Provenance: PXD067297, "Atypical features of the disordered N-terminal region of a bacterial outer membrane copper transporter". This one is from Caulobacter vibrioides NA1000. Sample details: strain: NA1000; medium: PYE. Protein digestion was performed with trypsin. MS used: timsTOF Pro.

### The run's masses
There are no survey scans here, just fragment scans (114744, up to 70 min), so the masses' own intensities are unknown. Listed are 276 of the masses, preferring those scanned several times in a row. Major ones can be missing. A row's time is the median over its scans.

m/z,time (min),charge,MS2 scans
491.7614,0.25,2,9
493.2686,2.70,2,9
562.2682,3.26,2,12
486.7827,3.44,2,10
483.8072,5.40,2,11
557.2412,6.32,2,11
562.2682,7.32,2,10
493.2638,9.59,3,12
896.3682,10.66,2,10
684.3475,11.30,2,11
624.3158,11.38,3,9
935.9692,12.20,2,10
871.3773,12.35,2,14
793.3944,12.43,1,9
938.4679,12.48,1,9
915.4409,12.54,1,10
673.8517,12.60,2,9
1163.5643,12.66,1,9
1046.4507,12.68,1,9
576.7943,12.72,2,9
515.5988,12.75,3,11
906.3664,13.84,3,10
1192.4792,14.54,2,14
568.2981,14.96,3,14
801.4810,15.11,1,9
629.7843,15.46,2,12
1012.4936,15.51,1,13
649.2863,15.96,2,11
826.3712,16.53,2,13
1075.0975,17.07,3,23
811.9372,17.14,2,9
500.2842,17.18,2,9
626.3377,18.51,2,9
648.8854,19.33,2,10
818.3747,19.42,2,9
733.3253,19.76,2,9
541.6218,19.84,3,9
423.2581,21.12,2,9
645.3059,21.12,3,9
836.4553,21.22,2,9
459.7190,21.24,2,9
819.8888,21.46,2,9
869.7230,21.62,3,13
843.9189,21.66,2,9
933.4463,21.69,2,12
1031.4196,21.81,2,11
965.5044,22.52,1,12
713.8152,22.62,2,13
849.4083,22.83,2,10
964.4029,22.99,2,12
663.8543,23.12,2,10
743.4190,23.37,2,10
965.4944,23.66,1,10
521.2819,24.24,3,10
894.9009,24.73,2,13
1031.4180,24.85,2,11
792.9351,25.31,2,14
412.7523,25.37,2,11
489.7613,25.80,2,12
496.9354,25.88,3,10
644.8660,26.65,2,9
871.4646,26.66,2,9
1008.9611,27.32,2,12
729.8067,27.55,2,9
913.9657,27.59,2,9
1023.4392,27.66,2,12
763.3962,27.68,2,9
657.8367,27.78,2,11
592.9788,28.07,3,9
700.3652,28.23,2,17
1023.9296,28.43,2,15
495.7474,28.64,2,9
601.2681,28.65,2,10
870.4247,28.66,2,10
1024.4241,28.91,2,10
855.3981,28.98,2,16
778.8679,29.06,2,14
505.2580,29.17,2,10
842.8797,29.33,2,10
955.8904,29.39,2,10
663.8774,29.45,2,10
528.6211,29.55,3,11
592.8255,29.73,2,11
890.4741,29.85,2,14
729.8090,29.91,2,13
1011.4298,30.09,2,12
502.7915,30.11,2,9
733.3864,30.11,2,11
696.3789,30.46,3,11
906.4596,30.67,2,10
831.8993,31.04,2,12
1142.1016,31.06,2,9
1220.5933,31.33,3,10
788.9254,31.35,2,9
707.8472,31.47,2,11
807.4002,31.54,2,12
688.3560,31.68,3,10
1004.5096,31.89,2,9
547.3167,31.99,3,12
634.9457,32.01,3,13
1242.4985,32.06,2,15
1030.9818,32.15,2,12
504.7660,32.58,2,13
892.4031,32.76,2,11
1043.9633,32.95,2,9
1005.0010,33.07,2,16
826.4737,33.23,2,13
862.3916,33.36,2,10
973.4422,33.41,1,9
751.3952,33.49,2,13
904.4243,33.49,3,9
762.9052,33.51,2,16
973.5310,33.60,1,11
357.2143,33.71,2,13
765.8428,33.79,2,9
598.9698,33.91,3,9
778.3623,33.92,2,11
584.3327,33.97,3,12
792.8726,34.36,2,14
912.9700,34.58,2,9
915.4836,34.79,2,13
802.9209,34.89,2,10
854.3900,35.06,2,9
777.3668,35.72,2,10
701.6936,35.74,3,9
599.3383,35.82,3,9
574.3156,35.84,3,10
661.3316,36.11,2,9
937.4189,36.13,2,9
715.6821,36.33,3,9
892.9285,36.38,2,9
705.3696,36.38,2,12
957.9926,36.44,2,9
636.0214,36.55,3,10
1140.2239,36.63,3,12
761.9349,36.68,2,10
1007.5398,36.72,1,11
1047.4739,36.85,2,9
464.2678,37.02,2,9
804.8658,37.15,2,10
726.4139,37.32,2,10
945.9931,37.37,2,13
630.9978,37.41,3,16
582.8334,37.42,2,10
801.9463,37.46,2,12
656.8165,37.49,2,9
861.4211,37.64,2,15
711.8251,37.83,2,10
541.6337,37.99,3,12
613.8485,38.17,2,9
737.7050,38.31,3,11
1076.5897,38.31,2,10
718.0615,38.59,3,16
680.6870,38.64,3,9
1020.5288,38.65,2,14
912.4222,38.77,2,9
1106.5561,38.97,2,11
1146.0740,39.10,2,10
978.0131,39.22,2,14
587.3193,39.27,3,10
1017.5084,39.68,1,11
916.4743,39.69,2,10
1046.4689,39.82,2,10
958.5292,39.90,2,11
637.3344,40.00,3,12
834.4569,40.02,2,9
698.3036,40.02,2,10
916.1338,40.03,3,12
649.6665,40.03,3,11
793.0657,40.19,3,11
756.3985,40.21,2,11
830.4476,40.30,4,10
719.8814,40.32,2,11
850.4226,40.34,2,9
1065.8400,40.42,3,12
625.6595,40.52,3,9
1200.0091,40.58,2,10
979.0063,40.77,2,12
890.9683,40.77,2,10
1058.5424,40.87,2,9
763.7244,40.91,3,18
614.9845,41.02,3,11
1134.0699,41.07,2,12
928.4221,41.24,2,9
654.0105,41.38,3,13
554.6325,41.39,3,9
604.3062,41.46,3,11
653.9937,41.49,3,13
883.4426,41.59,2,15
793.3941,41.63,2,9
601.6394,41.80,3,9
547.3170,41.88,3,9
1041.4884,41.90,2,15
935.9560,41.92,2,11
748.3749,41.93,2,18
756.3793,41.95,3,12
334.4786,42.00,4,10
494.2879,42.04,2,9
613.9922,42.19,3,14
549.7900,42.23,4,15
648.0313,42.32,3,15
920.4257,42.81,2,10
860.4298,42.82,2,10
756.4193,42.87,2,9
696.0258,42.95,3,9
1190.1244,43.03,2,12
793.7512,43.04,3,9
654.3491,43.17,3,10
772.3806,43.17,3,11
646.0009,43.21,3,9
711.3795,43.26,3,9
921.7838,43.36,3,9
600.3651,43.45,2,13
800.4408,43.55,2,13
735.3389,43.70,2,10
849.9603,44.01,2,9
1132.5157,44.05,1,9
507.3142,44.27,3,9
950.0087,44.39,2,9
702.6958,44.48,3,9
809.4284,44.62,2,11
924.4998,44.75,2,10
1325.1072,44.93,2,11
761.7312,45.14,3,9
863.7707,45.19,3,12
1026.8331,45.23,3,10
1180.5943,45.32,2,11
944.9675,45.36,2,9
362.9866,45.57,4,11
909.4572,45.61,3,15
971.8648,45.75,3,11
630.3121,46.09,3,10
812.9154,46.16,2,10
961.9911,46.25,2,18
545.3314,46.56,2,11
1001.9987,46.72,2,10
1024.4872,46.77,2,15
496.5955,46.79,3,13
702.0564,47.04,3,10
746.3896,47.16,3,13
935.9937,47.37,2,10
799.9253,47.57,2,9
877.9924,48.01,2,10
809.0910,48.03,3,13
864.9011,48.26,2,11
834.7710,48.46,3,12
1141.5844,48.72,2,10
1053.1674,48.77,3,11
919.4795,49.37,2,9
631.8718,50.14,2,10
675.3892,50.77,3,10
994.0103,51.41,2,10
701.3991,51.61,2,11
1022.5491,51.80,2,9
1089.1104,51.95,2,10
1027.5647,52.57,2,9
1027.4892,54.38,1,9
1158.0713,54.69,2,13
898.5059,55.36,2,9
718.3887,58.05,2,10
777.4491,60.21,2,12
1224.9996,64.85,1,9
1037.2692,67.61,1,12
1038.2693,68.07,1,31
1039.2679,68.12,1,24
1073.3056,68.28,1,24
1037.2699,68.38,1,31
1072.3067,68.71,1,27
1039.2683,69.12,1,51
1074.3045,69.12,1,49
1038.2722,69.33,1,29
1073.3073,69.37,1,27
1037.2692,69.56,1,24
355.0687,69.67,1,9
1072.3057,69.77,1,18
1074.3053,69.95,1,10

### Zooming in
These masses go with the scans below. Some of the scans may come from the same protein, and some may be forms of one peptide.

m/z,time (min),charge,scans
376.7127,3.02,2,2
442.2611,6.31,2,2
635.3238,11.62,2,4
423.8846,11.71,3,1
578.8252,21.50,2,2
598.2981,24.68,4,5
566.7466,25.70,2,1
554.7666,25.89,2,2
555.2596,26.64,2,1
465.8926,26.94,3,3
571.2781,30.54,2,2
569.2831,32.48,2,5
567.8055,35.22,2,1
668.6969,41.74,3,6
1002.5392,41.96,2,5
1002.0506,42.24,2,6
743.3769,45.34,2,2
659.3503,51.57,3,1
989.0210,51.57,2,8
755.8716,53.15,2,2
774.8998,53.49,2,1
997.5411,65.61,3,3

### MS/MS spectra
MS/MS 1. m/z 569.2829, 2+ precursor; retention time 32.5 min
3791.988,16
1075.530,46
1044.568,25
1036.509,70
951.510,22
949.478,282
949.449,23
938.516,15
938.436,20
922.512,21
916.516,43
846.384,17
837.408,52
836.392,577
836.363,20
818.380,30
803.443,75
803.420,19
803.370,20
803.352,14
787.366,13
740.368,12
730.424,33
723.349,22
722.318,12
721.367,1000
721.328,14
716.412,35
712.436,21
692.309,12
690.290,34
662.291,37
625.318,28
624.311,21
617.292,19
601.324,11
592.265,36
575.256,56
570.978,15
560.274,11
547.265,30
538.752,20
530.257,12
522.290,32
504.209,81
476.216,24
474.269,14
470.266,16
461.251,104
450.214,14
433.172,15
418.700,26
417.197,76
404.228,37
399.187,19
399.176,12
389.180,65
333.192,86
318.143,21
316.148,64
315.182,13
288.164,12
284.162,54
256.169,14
Proposed peptide: TSIDPYGAWK, 99%
Fragment matches: b3-18 284.16; y2-18 315.18; internal-SID 316.15; internal-PYG 318.14; y2 333.19; internal-PYGA 389.18; b4-18 399.19; y3 404.23; b4 417.20; y7^2+ 418.70; internal-DPYG 433.17; y4 461.25; parent-18^2+ 560.27; y5 624.31; y6 721.37; b8-18 787.37; y7-18 818.38; y7 836.39; y8 949.48; y9 1036.51

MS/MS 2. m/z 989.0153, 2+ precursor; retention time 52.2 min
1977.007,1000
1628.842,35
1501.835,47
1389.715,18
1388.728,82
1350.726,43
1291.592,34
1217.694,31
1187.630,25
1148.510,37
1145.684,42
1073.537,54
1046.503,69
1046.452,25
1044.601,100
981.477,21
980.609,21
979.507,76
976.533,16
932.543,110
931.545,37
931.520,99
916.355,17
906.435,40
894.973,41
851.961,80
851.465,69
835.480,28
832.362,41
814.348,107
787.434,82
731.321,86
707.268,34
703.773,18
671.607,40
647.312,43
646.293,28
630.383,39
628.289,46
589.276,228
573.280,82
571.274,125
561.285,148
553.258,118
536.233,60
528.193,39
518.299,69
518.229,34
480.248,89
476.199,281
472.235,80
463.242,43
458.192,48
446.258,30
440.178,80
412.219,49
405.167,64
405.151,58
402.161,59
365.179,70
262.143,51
Proposed peptide: TSSEALGN(+0.98)ATLPFGLALADK, 80% / something unlisted, 20%
Fragment matches: y2 262.14; b4 405.17; y4 446.26; b5-18 458.19; b5 476.20; a6 561.29; b6-18 571.27; b6 589.28; b7-18 628.29; y6 630.38; b7 646.29; b9-18 814.35; b9 832.36; y17^2+ 851.47; y17^2+ iso1 851.96; y18^2+ 894.97; y9 931.52; y10 1044.60; b11 1046.50; y14 1388.73; y15 1501.84; parent 1977.01

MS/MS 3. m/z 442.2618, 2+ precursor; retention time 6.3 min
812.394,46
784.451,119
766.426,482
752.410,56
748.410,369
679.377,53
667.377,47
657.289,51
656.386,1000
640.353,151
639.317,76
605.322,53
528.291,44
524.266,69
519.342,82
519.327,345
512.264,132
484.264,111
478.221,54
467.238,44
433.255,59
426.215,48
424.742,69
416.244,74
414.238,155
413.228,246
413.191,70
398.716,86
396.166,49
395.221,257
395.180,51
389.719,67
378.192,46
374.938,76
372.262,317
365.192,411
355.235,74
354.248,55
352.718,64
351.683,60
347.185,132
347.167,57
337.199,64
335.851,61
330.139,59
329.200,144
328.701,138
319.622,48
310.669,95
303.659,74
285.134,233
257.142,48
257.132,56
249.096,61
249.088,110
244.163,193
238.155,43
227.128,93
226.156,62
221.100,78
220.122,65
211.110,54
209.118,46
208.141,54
Proposed peptide: VQHFKPK, 99%
Fragment matches: b2-17 211.11; y2-18 226.16; y2 244.16; internal-HF 285.13; y5^2+ 328.70; a3 337.20; b3-18 347.19; y3-18 354.25; y3-17 355.24; b3 365.19; y3 372.26; internal-QHF 413.19; internal-HFK 413.23; parent-18^2+ 433.26; a4 484.26; b4 512.26; y4 519.33; b5 640.35; y5 656.39; y6 784.45

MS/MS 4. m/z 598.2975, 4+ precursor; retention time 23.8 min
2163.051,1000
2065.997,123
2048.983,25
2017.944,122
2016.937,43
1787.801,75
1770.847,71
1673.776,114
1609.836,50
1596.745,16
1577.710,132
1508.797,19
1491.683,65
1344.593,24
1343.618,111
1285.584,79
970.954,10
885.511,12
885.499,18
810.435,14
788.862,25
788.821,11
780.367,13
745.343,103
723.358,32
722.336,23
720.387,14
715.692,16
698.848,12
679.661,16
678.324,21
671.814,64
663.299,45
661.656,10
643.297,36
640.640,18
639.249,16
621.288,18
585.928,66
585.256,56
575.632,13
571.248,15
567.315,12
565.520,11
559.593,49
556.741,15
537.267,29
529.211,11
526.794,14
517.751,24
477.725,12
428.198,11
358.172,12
Proposed peptide: no peptide assigned

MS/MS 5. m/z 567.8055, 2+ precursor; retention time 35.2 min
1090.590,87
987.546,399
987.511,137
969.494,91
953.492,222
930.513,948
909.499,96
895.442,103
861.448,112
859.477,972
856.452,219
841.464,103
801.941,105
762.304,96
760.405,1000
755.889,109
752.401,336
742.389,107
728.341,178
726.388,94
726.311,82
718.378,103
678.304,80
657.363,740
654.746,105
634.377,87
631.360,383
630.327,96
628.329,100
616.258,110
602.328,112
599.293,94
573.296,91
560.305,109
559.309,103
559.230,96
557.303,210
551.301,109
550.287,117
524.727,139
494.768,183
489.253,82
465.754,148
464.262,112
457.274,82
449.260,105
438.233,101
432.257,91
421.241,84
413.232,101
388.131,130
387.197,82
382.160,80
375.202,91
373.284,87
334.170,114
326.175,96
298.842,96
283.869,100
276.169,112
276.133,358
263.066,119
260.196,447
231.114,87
Proposed peptide: FGAVEEEILK, 99%
Fragment matches: y2 260.20; b3 276.13; y3 373.28; b4 375.20; y7-18^2+ 421.24; y8^2+ 465.75; y5 631.36; y6-18 742.39; y6 760.41; y7-18 841.46; y7 859.48; y8 930.51; y9 987.55

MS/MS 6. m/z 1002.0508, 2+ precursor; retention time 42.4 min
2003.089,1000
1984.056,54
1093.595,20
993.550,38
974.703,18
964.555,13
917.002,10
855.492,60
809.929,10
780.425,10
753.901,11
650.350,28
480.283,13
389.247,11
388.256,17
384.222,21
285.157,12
Proposed peptide: GLNVLNGELTHPAVAEALGK, 90%
Fragment matches: b3 285.16; b4 384.22; y4 388.26; b5-17 480.28; b7-18 650.35; y15^2+ 753.90; y9 855.49; y18^2+ 917.00; parent-17^2+ 993.55; y11 1093.60; parent 2003.09

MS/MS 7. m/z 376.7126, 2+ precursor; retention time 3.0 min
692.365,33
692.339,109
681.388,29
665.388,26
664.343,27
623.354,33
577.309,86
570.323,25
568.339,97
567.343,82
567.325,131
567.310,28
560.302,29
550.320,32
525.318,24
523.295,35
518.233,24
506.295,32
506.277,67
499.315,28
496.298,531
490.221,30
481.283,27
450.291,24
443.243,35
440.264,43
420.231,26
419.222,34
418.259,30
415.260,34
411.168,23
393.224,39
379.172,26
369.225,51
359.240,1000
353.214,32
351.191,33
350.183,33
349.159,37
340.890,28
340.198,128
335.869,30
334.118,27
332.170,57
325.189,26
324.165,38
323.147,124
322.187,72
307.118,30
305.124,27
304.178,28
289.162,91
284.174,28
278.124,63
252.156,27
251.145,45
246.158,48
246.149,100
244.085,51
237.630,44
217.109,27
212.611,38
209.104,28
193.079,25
Proposed peptide: ANAHLAR, 95%
Fragment matches: internal-AH 209.10; y2 246.16; y5^2+ 284.17; internal-AHL 322.19; internal-NAH 323.15; y3 359.24; internal-AHLA 393.22; y4 496.30; y5-17 550.32; b6-18 560.30; y5 567.34; y6-17 664.34; y6 681.39

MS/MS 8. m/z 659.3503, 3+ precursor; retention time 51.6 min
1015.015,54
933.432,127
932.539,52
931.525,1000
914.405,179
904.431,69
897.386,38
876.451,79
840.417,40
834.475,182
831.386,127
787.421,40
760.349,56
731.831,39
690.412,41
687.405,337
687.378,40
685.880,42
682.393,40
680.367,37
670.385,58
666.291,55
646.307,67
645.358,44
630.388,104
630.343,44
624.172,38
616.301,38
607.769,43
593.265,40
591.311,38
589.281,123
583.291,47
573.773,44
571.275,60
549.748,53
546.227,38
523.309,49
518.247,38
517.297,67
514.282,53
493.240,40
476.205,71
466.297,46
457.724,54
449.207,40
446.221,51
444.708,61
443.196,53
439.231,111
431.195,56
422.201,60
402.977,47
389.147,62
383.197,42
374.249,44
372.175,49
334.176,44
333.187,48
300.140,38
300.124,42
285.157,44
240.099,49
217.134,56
Proposed peptide: TSSEALGNATLPFGLALADK, 99%
Fragment matches: internal-LGN 285.16; b5 476.21; y5 517.30; b6-18 571.28; b6 589.28; y6 630.39; b7 646.31; y7-17 670.39; y14-17^2+ 685.88; y7 687.41; b8 760.35; b9 831.39; y8 834.48; y9 931.53

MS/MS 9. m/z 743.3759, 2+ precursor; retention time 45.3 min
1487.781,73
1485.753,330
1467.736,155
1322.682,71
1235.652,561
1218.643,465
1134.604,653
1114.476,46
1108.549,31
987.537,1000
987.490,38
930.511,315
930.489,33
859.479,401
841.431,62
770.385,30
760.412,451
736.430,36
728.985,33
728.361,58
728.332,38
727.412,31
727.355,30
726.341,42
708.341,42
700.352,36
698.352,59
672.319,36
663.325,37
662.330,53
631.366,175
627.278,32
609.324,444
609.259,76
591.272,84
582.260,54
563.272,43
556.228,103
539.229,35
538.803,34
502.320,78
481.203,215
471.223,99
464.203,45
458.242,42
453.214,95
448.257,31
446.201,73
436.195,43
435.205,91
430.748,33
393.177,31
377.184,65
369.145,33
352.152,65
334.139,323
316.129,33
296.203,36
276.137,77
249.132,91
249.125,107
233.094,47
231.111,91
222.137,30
Relative to scan 5, this peptide measures about 351.14 Da heavier. Shared peaks include that scan's y5, y6, y7, y8 and y9. Moved by the same mass: scan 5's b3 to 627.28 (b6 here), b4 to 726.34 (b7 here).
Proposed peptide: YSTFGAVEEEILK, 99%
Fragment matches: internal-TF-18 231.11; b2-18 233.09; internal-TF 249.13; internal-FGA 276.14; b3-18 334.14; b3 352.15; internal-TFGA 377.18; internal-STFG 393.18; b4-18 481.20; y4 502.32; b6-18 609.26; y11-18^2+ 609.32; b6 627.28; y5 631.37; a7 698.35; b7-18 708.34; b7 726.34; y6 760.41; y7 859.48; y8 930.51; y9 987.54; y10 1134.60; y11 1235.65; y12 1322.68; parent 1485.75

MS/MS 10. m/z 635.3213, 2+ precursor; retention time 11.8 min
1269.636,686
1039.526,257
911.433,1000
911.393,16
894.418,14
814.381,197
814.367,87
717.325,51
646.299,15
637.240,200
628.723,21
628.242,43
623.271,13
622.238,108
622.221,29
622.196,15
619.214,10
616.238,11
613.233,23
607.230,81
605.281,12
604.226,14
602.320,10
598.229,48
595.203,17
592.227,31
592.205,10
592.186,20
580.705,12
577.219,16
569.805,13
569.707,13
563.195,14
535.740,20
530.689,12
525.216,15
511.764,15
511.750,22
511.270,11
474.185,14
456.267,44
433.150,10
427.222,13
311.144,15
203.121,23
Proposed peptide: MVKPPAGGNEGGR, 99%
Fragment matches: a2 203.12; b4 456.27; y11-18^2+ 511.27; y11-17^2+ 511.75; y12^2+ 569.81; y7 646.30; y8 717.33; y9 814.38; y10-17 894.42; y10 911.43; y11 1039.53; parent 1269.64

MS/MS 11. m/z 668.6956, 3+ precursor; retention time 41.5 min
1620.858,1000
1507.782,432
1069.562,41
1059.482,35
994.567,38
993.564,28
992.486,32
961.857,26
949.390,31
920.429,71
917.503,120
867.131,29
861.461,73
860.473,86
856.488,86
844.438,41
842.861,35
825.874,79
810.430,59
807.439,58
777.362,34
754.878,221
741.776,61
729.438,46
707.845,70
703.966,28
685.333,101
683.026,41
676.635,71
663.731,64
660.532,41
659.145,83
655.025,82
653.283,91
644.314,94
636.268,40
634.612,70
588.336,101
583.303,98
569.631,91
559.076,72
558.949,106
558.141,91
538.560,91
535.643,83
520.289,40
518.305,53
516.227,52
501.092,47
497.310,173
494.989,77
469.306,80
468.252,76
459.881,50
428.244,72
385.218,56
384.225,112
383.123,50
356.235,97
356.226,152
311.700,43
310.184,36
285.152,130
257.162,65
Relative to scan 6, this peptide measures about 0.98 Da heavier. The peaks in common include scan 6's b3 and b4. Moved by the same mass, divided by the ion's charge: that scan's y18^2+ to 917.50.
Proposed peptide: GLNVLN(+0.98)GELTHPAVAEALGK, 50% / something unlisted, 50%
Fragment matches: a3 257.16; b3 285.15; b4 384.23; y9^2+ 428.24; b5 497.31; y6 588.34; b17^2+ 844.44; y17^2+ 860.47; y18^2+ 917.50; y15 1507.78; y16 1620.86

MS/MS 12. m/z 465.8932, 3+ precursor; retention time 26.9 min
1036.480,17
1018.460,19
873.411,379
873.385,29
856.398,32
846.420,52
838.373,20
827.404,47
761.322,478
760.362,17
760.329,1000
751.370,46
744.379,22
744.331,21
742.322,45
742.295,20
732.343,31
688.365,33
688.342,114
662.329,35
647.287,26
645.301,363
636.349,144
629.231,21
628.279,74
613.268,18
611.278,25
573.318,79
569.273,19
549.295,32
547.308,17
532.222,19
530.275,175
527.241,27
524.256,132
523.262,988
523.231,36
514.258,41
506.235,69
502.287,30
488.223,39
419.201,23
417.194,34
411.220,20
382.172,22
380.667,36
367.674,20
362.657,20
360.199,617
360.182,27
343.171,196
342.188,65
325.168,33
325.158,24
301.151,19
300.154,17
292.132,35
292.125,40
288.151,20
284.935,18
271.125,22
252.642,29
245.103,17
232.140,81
Proposed peptide: MRELDDLYQGR, 99%
Fragment matches: y2 232.14; b2-17 271.13; b2 288.15; y3-18 342.19; y3-17 343.17; y3 360.20; y6-17^2+ 367.67; b6^2+ 380.67; b3 417.19; y4-17 506.24; y4 523.26; b4 530.28; b10^2+ 611.28; b5-17 628.28; y5 636.35; b5 645.30; b6-18 742.32; y6 751.37; b6 760.33; b7-17 856.40; b7 873.41; b8-18 1018.46; b8 1036.48

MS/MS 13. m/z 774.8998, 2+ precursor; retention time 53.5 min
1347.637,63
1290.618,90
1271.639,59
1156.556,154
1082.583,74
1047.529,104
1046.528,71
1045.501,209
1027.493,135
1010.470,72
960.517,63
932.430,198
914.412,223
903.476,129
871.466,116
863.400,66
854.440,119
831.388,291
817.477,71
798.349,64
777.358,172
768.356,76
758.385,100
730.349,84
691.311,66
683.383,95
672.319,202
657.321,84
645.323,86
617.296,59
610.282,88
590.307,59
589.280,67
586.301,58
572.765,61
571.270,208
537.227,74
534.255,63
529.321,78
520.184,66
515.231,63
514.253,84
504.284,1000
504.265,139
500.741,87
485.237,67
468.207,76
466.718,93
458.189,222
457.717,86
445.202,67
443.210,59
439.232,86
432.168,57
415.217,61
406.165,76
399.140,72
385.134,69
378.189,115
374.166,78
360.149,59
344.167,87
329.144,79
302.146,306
Compared with scan 8, this peptide measures about 427.24 Da lighter. Recurring here: that scan's b6 and b9. Moved by the same mass: that scan's y9 to 504.28 (y5 here).
Proposed peptide: TSSEALGNATLPFGLA, 90%
Fragment matches: b5-18 458.19; y5 504.28; b6-18 571.27; b6 589.28; b9 831.39; y9 903.48; b10-18 914.41; b10 932.43; y10 960.52; b11-18 1027.49; b11 1045.50; b13-18 1271.64

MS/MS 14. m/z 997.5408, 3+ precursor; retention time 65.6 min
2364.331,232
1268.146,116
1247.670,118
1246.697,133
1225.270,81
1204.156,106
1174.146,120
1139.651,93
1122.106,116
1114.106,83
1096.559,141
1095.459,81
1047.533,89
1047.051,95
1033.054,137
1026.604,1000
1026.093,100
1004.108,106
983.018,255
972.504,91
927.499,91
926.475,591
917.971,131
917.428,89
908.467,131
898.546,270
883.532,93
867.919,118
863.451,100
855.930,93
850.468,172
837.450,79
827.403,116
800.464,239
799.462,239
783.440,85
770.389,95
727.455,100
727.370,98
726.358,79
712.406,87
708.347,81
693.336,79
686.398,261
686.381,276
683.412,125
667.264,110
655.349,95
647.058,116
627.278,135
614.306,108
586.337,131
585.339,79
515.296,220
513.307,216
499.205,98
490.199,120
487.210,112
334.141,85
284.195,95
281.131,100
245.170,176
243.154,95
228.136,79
Against scan 9, the neutral mass is about 1504.86 Da heavier. Recurring here: that scan's b6 and b7. Moved by the same mass: that scan's y7 to 2364.33 (y24 here).
Proposed peptide: YSTFGAVEEEILKADVVIGAVLTAGAAAPK, 90%
Fragment matches: internal-GAV 228.14; b3-18 334.14; y7 585.34; b6 627.28; y8 686.38; b7-18 708.35; b7 726.36; y9 799.46; y9 iso1 800.46; b15^2+ 827.40; b16-18^2+ 867.92; y10 898.55; b17-17^2+ 917.97; b17^2+ 926.48; b18^2+ 983.02; y21^2+ 1004.11; y12 1026.60; b20^2+ 1047.05; b10-18 1095.46; b21^2+ 1096.56; y24-17^2+ 1174.15; y26^2+ 1246.70; y24 2364.33

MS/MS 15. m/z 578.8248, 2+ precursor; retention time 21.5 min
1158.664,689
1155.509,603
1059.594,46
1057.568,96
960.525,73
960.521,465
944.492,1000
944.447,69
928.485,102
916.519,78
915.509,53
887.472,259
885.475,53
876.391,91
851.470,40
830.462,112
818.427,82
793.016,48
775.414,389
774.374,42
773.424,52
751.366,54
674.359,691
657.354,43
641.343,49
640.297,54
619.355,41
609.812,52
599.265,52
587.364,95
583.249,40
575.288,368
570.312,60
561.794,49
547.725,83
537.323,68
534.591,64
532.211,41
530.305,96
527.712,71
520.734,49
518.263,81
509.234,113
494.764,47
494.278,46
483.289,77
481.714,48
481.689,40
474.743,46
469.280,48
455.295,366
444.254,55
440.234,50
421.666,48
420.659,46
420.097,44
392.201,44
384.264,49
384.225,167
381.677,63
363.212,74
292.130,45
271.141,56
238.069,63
Proposed peptide: VLGGGVVGSNAAR, 99%
Fragment matches: internal-GGGV 271.14; b5 384.23; a6 455.30; b6 483.29; y5 518.26; parent-17^2+ 570.31; y6 575.29; y7 674.36; y8 773.42; y9 830.46; y10 887.47; y11 944.49; y12 1057.57

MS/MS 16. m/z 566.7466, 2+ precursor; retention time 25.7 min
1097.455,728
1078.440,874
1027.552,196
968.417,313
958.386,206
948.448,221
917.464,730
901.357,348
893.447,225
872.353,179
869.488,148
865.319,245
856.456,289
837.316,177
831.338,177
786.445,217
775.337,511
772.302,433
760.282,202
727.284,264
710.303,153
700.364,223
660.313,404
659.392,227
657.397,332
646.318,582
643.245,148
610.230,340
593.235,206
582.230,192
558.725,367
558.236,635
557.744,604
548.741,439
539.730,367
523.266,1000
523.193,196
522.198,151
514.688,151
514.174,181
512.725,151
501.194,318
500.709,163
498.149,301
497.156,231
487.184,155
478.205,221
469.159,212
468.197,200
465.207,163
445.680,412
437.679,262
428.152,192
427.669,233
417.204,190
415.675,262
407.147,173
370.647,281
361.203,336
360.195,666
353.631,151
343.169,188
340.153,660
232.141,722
Against scan 12, this peptide measures about 263.18 Da lighter. Recurring here: scan 12's y2, y3 and y4. Moved by the same mass: scan 12's b7 to 610.23 (b5 here).
Proposed peptide: ELDDLYQGR with an aluminium ion in place of three protons (+23.958 Da); the site is not settled, 90%
Fragment matches: y2 232.14; b3-18 340.15; y3-17 343.17; y3 360.20; y7^2+ 445.68; y4 523.27; parent-18^2+ 557.74; parent-17^2+ 558.24; b5 610.23; y6 775.34; y7-18 872.35; b7 901.36; b8 958.39

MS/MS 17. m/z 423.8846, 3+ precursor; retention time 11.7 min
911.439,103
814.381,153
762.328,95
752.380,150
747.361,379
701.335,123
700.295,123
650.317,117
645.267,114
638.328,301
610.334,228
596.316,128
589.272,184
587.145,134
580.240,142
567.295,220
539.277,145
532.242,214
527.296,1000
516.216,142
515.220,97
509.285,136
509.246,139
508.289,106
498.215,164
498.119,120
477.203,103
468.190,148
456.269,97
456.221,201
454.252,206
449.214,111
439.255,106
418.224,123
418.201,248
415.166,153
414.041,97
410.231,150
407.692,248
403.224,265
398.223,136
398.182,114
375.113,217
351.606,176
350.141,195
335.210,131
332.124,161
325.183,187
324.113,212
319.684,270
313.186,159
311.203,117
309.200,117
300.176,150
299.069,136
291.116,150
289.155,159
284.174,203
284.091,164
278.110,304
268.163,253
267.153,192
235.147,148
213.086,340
Same neutral mass as scan 10, in a different charge state and at about the same time. Shared peaks include that scan's b4, y9 and y10.
Proposed peptide: MVKPPAGGNEGGR, 90%
Fragment matches: y9^2+ 407.69; y4 418.20; y10^2+ 456.22; b4 456.27; y5-17 515.22; y5 532.24; y6 589.27; y8-17 700.30; y9 814.38; y10 911.44

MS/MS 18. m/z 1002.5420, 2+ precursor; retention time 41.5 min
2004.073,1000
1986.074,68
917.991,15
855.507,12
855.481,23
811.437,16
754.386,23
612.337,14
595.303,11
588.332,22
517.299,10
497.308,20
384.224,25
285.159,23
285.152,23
Against scan 6, this peptide measures about 0.98 Da heavier. The peaks in common include scan 6's b3, b4 and y9. Shifted by that mass, divided by the ion's charge: scan 6's y15^2+ to 754.39.
Proposed peptide: GLNVLN(+0.98)GELTHPAVAEALGK, 90%
Fragment matches: b3 285.16; b4 384.22; b5 497.31; y5 517.30; y6 588.33; b6-17 595.30; b6 612.34; y15^2+ 754.39; y9 855.48; parent 2004.07

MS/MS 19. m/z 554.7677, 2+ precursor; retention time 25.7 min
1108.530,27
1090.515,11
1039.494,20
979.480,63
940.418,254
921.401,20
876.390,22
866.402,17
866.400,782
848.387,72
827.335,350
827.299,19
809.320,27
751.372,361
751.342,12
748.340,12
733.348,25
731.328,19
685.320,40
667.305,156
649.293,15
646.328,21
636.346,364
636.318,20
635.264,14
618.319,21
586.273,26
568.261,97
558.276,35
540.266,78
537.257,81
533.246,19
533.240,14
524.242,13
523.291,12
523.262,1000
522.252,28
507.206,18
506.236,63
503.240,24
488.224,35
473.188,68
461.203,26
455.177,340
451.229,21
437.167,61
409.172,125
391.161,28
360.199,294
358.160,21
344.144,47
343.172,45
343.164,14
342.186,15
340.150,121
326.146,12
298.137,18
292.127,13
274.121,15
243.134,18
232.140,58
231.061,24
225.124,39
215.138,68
Relative to scan 16, this peptide measures about 23.96 Da lighter. The peaks in common include that scan's y2, y3 and y4. Moved by the same mass: that scan's b5 to 586.27, y6 to 751.37.
Proposed peptide: ELDDLYQGR, 99%
Fragment matches: a2 215.14; b2-18 225.12; internal-DD 231.06; y2 232.14; b2 243.13; internal-YQ 292.13; b3-18 340.15; y3-18 342.19; y3-17 343.17; internal-LDD 344.14; b3 358.16; y3 360.20; b4-18 455.18; b4 473.19; y4-17 506.24; internal-DDLY 507.21; y4 523.26; a5 558.28; b5-18 568.26; b5 586.27; y5 636.35; b6-18 731.33; y6 751.37; y7-18 848.39; y7 866.40; y8 979.48; parent 1108.53
Likely also present: AVIC(+57.02)ESFER, charge 2, m/z 555.77; its peaks: y3 451.23; y5 667.31; y6 827.34; y7 940.42

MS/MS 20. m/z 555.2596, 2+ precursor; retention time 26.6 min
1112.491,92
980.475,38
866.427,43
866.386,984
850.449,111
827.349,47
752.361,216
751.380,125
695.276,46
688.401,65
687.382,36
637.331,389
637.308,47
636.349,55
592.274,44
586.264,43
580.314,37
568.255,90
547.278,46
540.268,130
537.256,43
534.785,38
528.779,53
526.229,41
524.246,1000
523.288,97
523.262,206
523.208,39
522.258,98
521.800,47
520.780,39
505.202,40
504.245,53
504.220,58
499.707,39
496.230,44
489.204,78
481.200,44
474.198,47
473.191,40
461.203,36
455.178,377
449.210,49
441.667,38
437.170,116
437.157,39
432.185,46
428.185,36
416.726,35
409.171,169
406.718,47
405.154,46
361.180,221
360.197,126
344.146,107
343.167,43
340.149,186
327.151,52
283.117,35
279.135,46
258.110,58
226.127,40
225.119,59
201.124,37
Against scan 19, the neutral mass is about 0.98 Da heavier. The peaks in common include scan 19's b4 and b5. Moved by the same mass: scan 19's y3 to 361.18, y4 to 524.25, y5 to 637.33, y6 to 752.36, y8 to 980.48.
Proposed peptide: ELDDLYQ(+0.98)GR, 95%
Fragment matches: b2-18 225.12; b3-18 340.15; internal-LDD 344.15; y3 361.18; b4-18 455.18; b4 473.19; y4 524.25; b5-18 568.26; b5 586.26; y5 637.33; y6 752.36; y8 980.48

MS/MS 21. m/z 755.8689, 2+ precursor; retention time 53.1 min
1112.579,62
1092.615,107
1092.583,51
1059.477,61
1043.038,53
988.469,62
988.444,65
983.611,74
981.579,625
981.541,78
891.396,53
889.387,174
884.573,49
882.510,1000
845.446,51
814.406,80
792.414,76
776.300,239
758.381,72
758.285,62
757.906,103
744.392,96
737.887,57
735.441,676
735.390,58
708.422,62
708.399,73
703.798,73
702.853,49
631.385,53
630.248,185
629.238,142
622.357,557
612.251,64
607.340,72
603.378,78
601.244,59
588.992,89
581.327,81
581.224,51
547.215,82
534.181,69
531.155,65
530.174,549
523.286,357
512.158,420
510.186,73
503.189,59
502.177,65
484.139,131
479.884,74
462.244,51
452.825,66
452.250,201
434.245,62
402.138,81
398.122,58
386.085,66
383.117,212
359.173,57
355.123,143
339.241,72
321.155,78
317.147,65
Proposed peptide: (-17.03)-QDSSEVFLVATGFK, 90%
Fragment matches: b4-18 383.12; y4-18 434.25; y4 452.25; a5 502.18; b5-18 512.16; y5 523.29; b5 530.17; a6 601.24; y6 622.36; b6 629.24; y7 735.44; y8 882.51; b8 889.39; y9 981.58; b9 988.47; y10-18 1092.62

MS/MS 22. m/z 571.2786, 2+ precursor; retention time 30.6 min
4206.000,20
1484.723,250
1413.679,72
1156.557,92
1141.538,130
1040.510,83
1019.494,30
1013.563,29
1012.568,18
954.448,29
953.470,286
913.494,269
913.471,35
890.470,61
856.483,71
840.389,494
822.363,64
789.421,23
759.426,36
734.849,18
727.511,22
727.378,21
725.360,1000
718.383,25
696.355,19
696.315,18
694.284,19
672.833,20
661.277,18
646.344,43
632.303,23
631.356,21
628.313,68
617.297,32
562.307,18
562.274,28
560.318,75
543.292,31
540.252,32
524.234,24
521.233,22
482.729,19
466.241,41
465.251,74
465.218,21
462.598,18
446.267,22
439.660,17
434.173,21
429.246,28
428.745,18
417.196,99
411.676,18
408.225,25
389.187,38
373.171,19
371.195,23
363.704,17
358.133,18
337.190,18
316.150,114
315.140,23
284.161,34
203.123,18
Compared with scan 1, this peptide measures about 3.99 Da heavier. Shared peaks include that scan's b4. Shifted by that mass: scan 1's y2 to 337.19, y3 to 408.23, y4 to 465.25, y5 to 628.31, y6 to 725.36.
Proposed peptide: TSIDPYGAW(+3.99)K, 90%
Fragment matches: b3-18 284.16; internal-SID 316.15; y2 337.19; y3 408.23; b4 417.20; y4 465.25; parent-18^2+ 562.27; y5 628.31; y6 725.36; y7-18 822.36; y7 840.39; y8 953.47; y9 1040.51

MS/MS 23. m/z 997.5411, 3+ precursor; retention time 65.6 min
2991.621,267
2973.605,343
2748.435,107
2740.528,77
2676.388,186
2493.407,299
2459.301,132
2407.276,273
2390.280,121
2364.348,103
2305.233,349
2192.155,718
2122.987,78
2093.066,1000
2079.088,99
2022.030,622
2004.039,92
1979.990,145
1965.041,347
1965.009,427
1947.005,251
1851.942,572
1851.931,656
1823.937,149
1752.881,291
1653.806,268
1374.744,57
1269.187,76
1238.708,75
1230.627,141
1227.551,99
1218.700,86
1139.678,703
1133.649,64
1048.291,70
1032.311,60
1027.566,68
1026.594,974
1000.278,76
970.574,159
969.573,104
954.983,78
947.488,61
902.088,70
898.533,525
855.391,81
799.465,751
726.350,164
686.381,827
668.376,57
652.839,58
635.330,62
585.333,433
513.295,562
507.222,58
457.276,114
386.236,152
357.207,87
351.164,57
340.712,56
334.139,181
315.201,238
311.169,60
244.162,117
The same precursor as scan 14 and at about the same time. Recurring here: that scan's b7, y7, y8, y9, y10, y12 and y24.
Proposed peptide: YSTFGAVEEEILKADVVIGAVLTAGAAAPK, 99%
Fragment matches: y2 244.16; internal-AAAP 311.17; y3 315.20; b3-18 334.14; y4 386.24; y5 457.28; y7 585.33; y8-18 668.38; y8 686.38; b7 726.35; y9 799.47; b8 855.39; y10 898.53; y11 969.57; y12 1026.59; y13 1139.68; b24-17^2+ 1230.63; b15 1653.81; b16 1752.88; a17 1823.94; b17 1851.94; b18-18 1947.01; b18 1965.01; b19-18 2004.04; b19 2022.03; b20 2093.07; b21 2192.16; b22 2305.23; y24 2364.35; b24-18 2459.30; b27 2676.39; y28 2740.53

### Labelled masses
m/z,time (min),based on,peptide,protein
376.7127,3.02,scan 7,ANAHLAR,Alanine dehydrogenase (A0A0H3CC84)
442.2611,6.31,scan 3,VQHFKPK,rlmE
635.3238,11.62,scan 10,MVKPPAGGNEGGR,rlmE
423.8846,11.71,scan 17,MVKPPAGGNEGGR,rlmE
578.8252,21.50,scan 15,VLGGGVVGSNAAR,Alanine dehydrogenase (A0A0H3CC84)
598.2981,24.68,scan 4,unknown,-
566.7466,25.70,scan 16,"ELDDLYQGR and an aluminium ion in place of three protons (+23.958 Da), position not fixed by the fragments",Alanine dehydrogenase (A0A0H3CC84)
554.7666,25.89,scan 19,ELDDLYQGR,Alanine dehydrogenase (A0A0H3CC84)
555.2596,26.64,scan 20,ELDDLYQ(+0.98)GR,Alanine dehydrogenase (A0A0H3CC84)
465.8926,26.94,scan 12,MRELDDLYQGR,Alanine dehydrogenase (A0A0H3CC84)
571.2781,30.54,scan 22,TSIDPYGAW(+3.99)K,Alanine dehydrogenase (A0A0H3CC84)
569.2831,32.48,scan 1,TSIDPYGAWK,Alanine dehydrogenase (A0A0H3CC84)
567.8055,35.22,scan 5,FGAVEEEILK,Alanine dehydrogenase (A0A0H3CC84)
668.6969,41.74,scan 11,GLNVLN(+0.98)GELTHPAVAEALGK (uncertain),"Alanine dehydrogenase (A0A0H3CC84), if the peptide is right"
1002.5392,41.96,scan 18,GLNVLN(+0.98)GELTHPAVAEALGK,Alanine dehydrogenase (A0A0H3CC84)
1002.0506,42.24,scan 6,GLNVLNGELTHPAVAEALGK,Alanine dehydrogenase (A0A0H3CC84)
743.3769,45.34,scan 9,YSTFGAVEEEILK,Alanine dehydrogenase (A0A0H3CC84)
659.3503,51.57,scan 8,TSSEALGNATLPFGLALADK,Alanine dehydrogenase (A0A0H3CC84)
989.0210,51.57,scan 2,TSSEALGN(+0.98)ATLPFGLALADK (uncertain),"Alanine dehydrogenase (A0A0H3CC84), if the peptide is right"
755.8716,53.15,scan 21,(-17.03)-QDSSEVFLVATGFK,rlmE
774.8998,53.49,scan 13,TSSEALGNATLPFGLA,Alanine dehydrogenase (A0A0H3CC84)
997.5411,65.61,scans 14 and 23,YSTFGAVEEEILKADVVIGAVLTAGAAAPK,Alanine dehydrogenase (A0A0H3CC84)

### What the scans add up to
- Scans 1, 5, 6, 7, 8, 9, 12, 13, 14, 15, 16, 18, 19, 20, 22 and 23: 11 peptides of Alanine dehydrogenase (CCNA_03689, A0A0H3CC84). These scans cover residues 173-185, 204-214, 219-248, 308-327 and 334-370 of its 370 residues. Scans 2 and 11 may belong here too.
- Scans 3, 10, 17 and 21: 3 peptides of Ribosomal RNA large subunit methyltransferase E (rlmE, Q9A7V4). These scans cover residues 1-13, 201-207 and 211-224 of its 226 residues.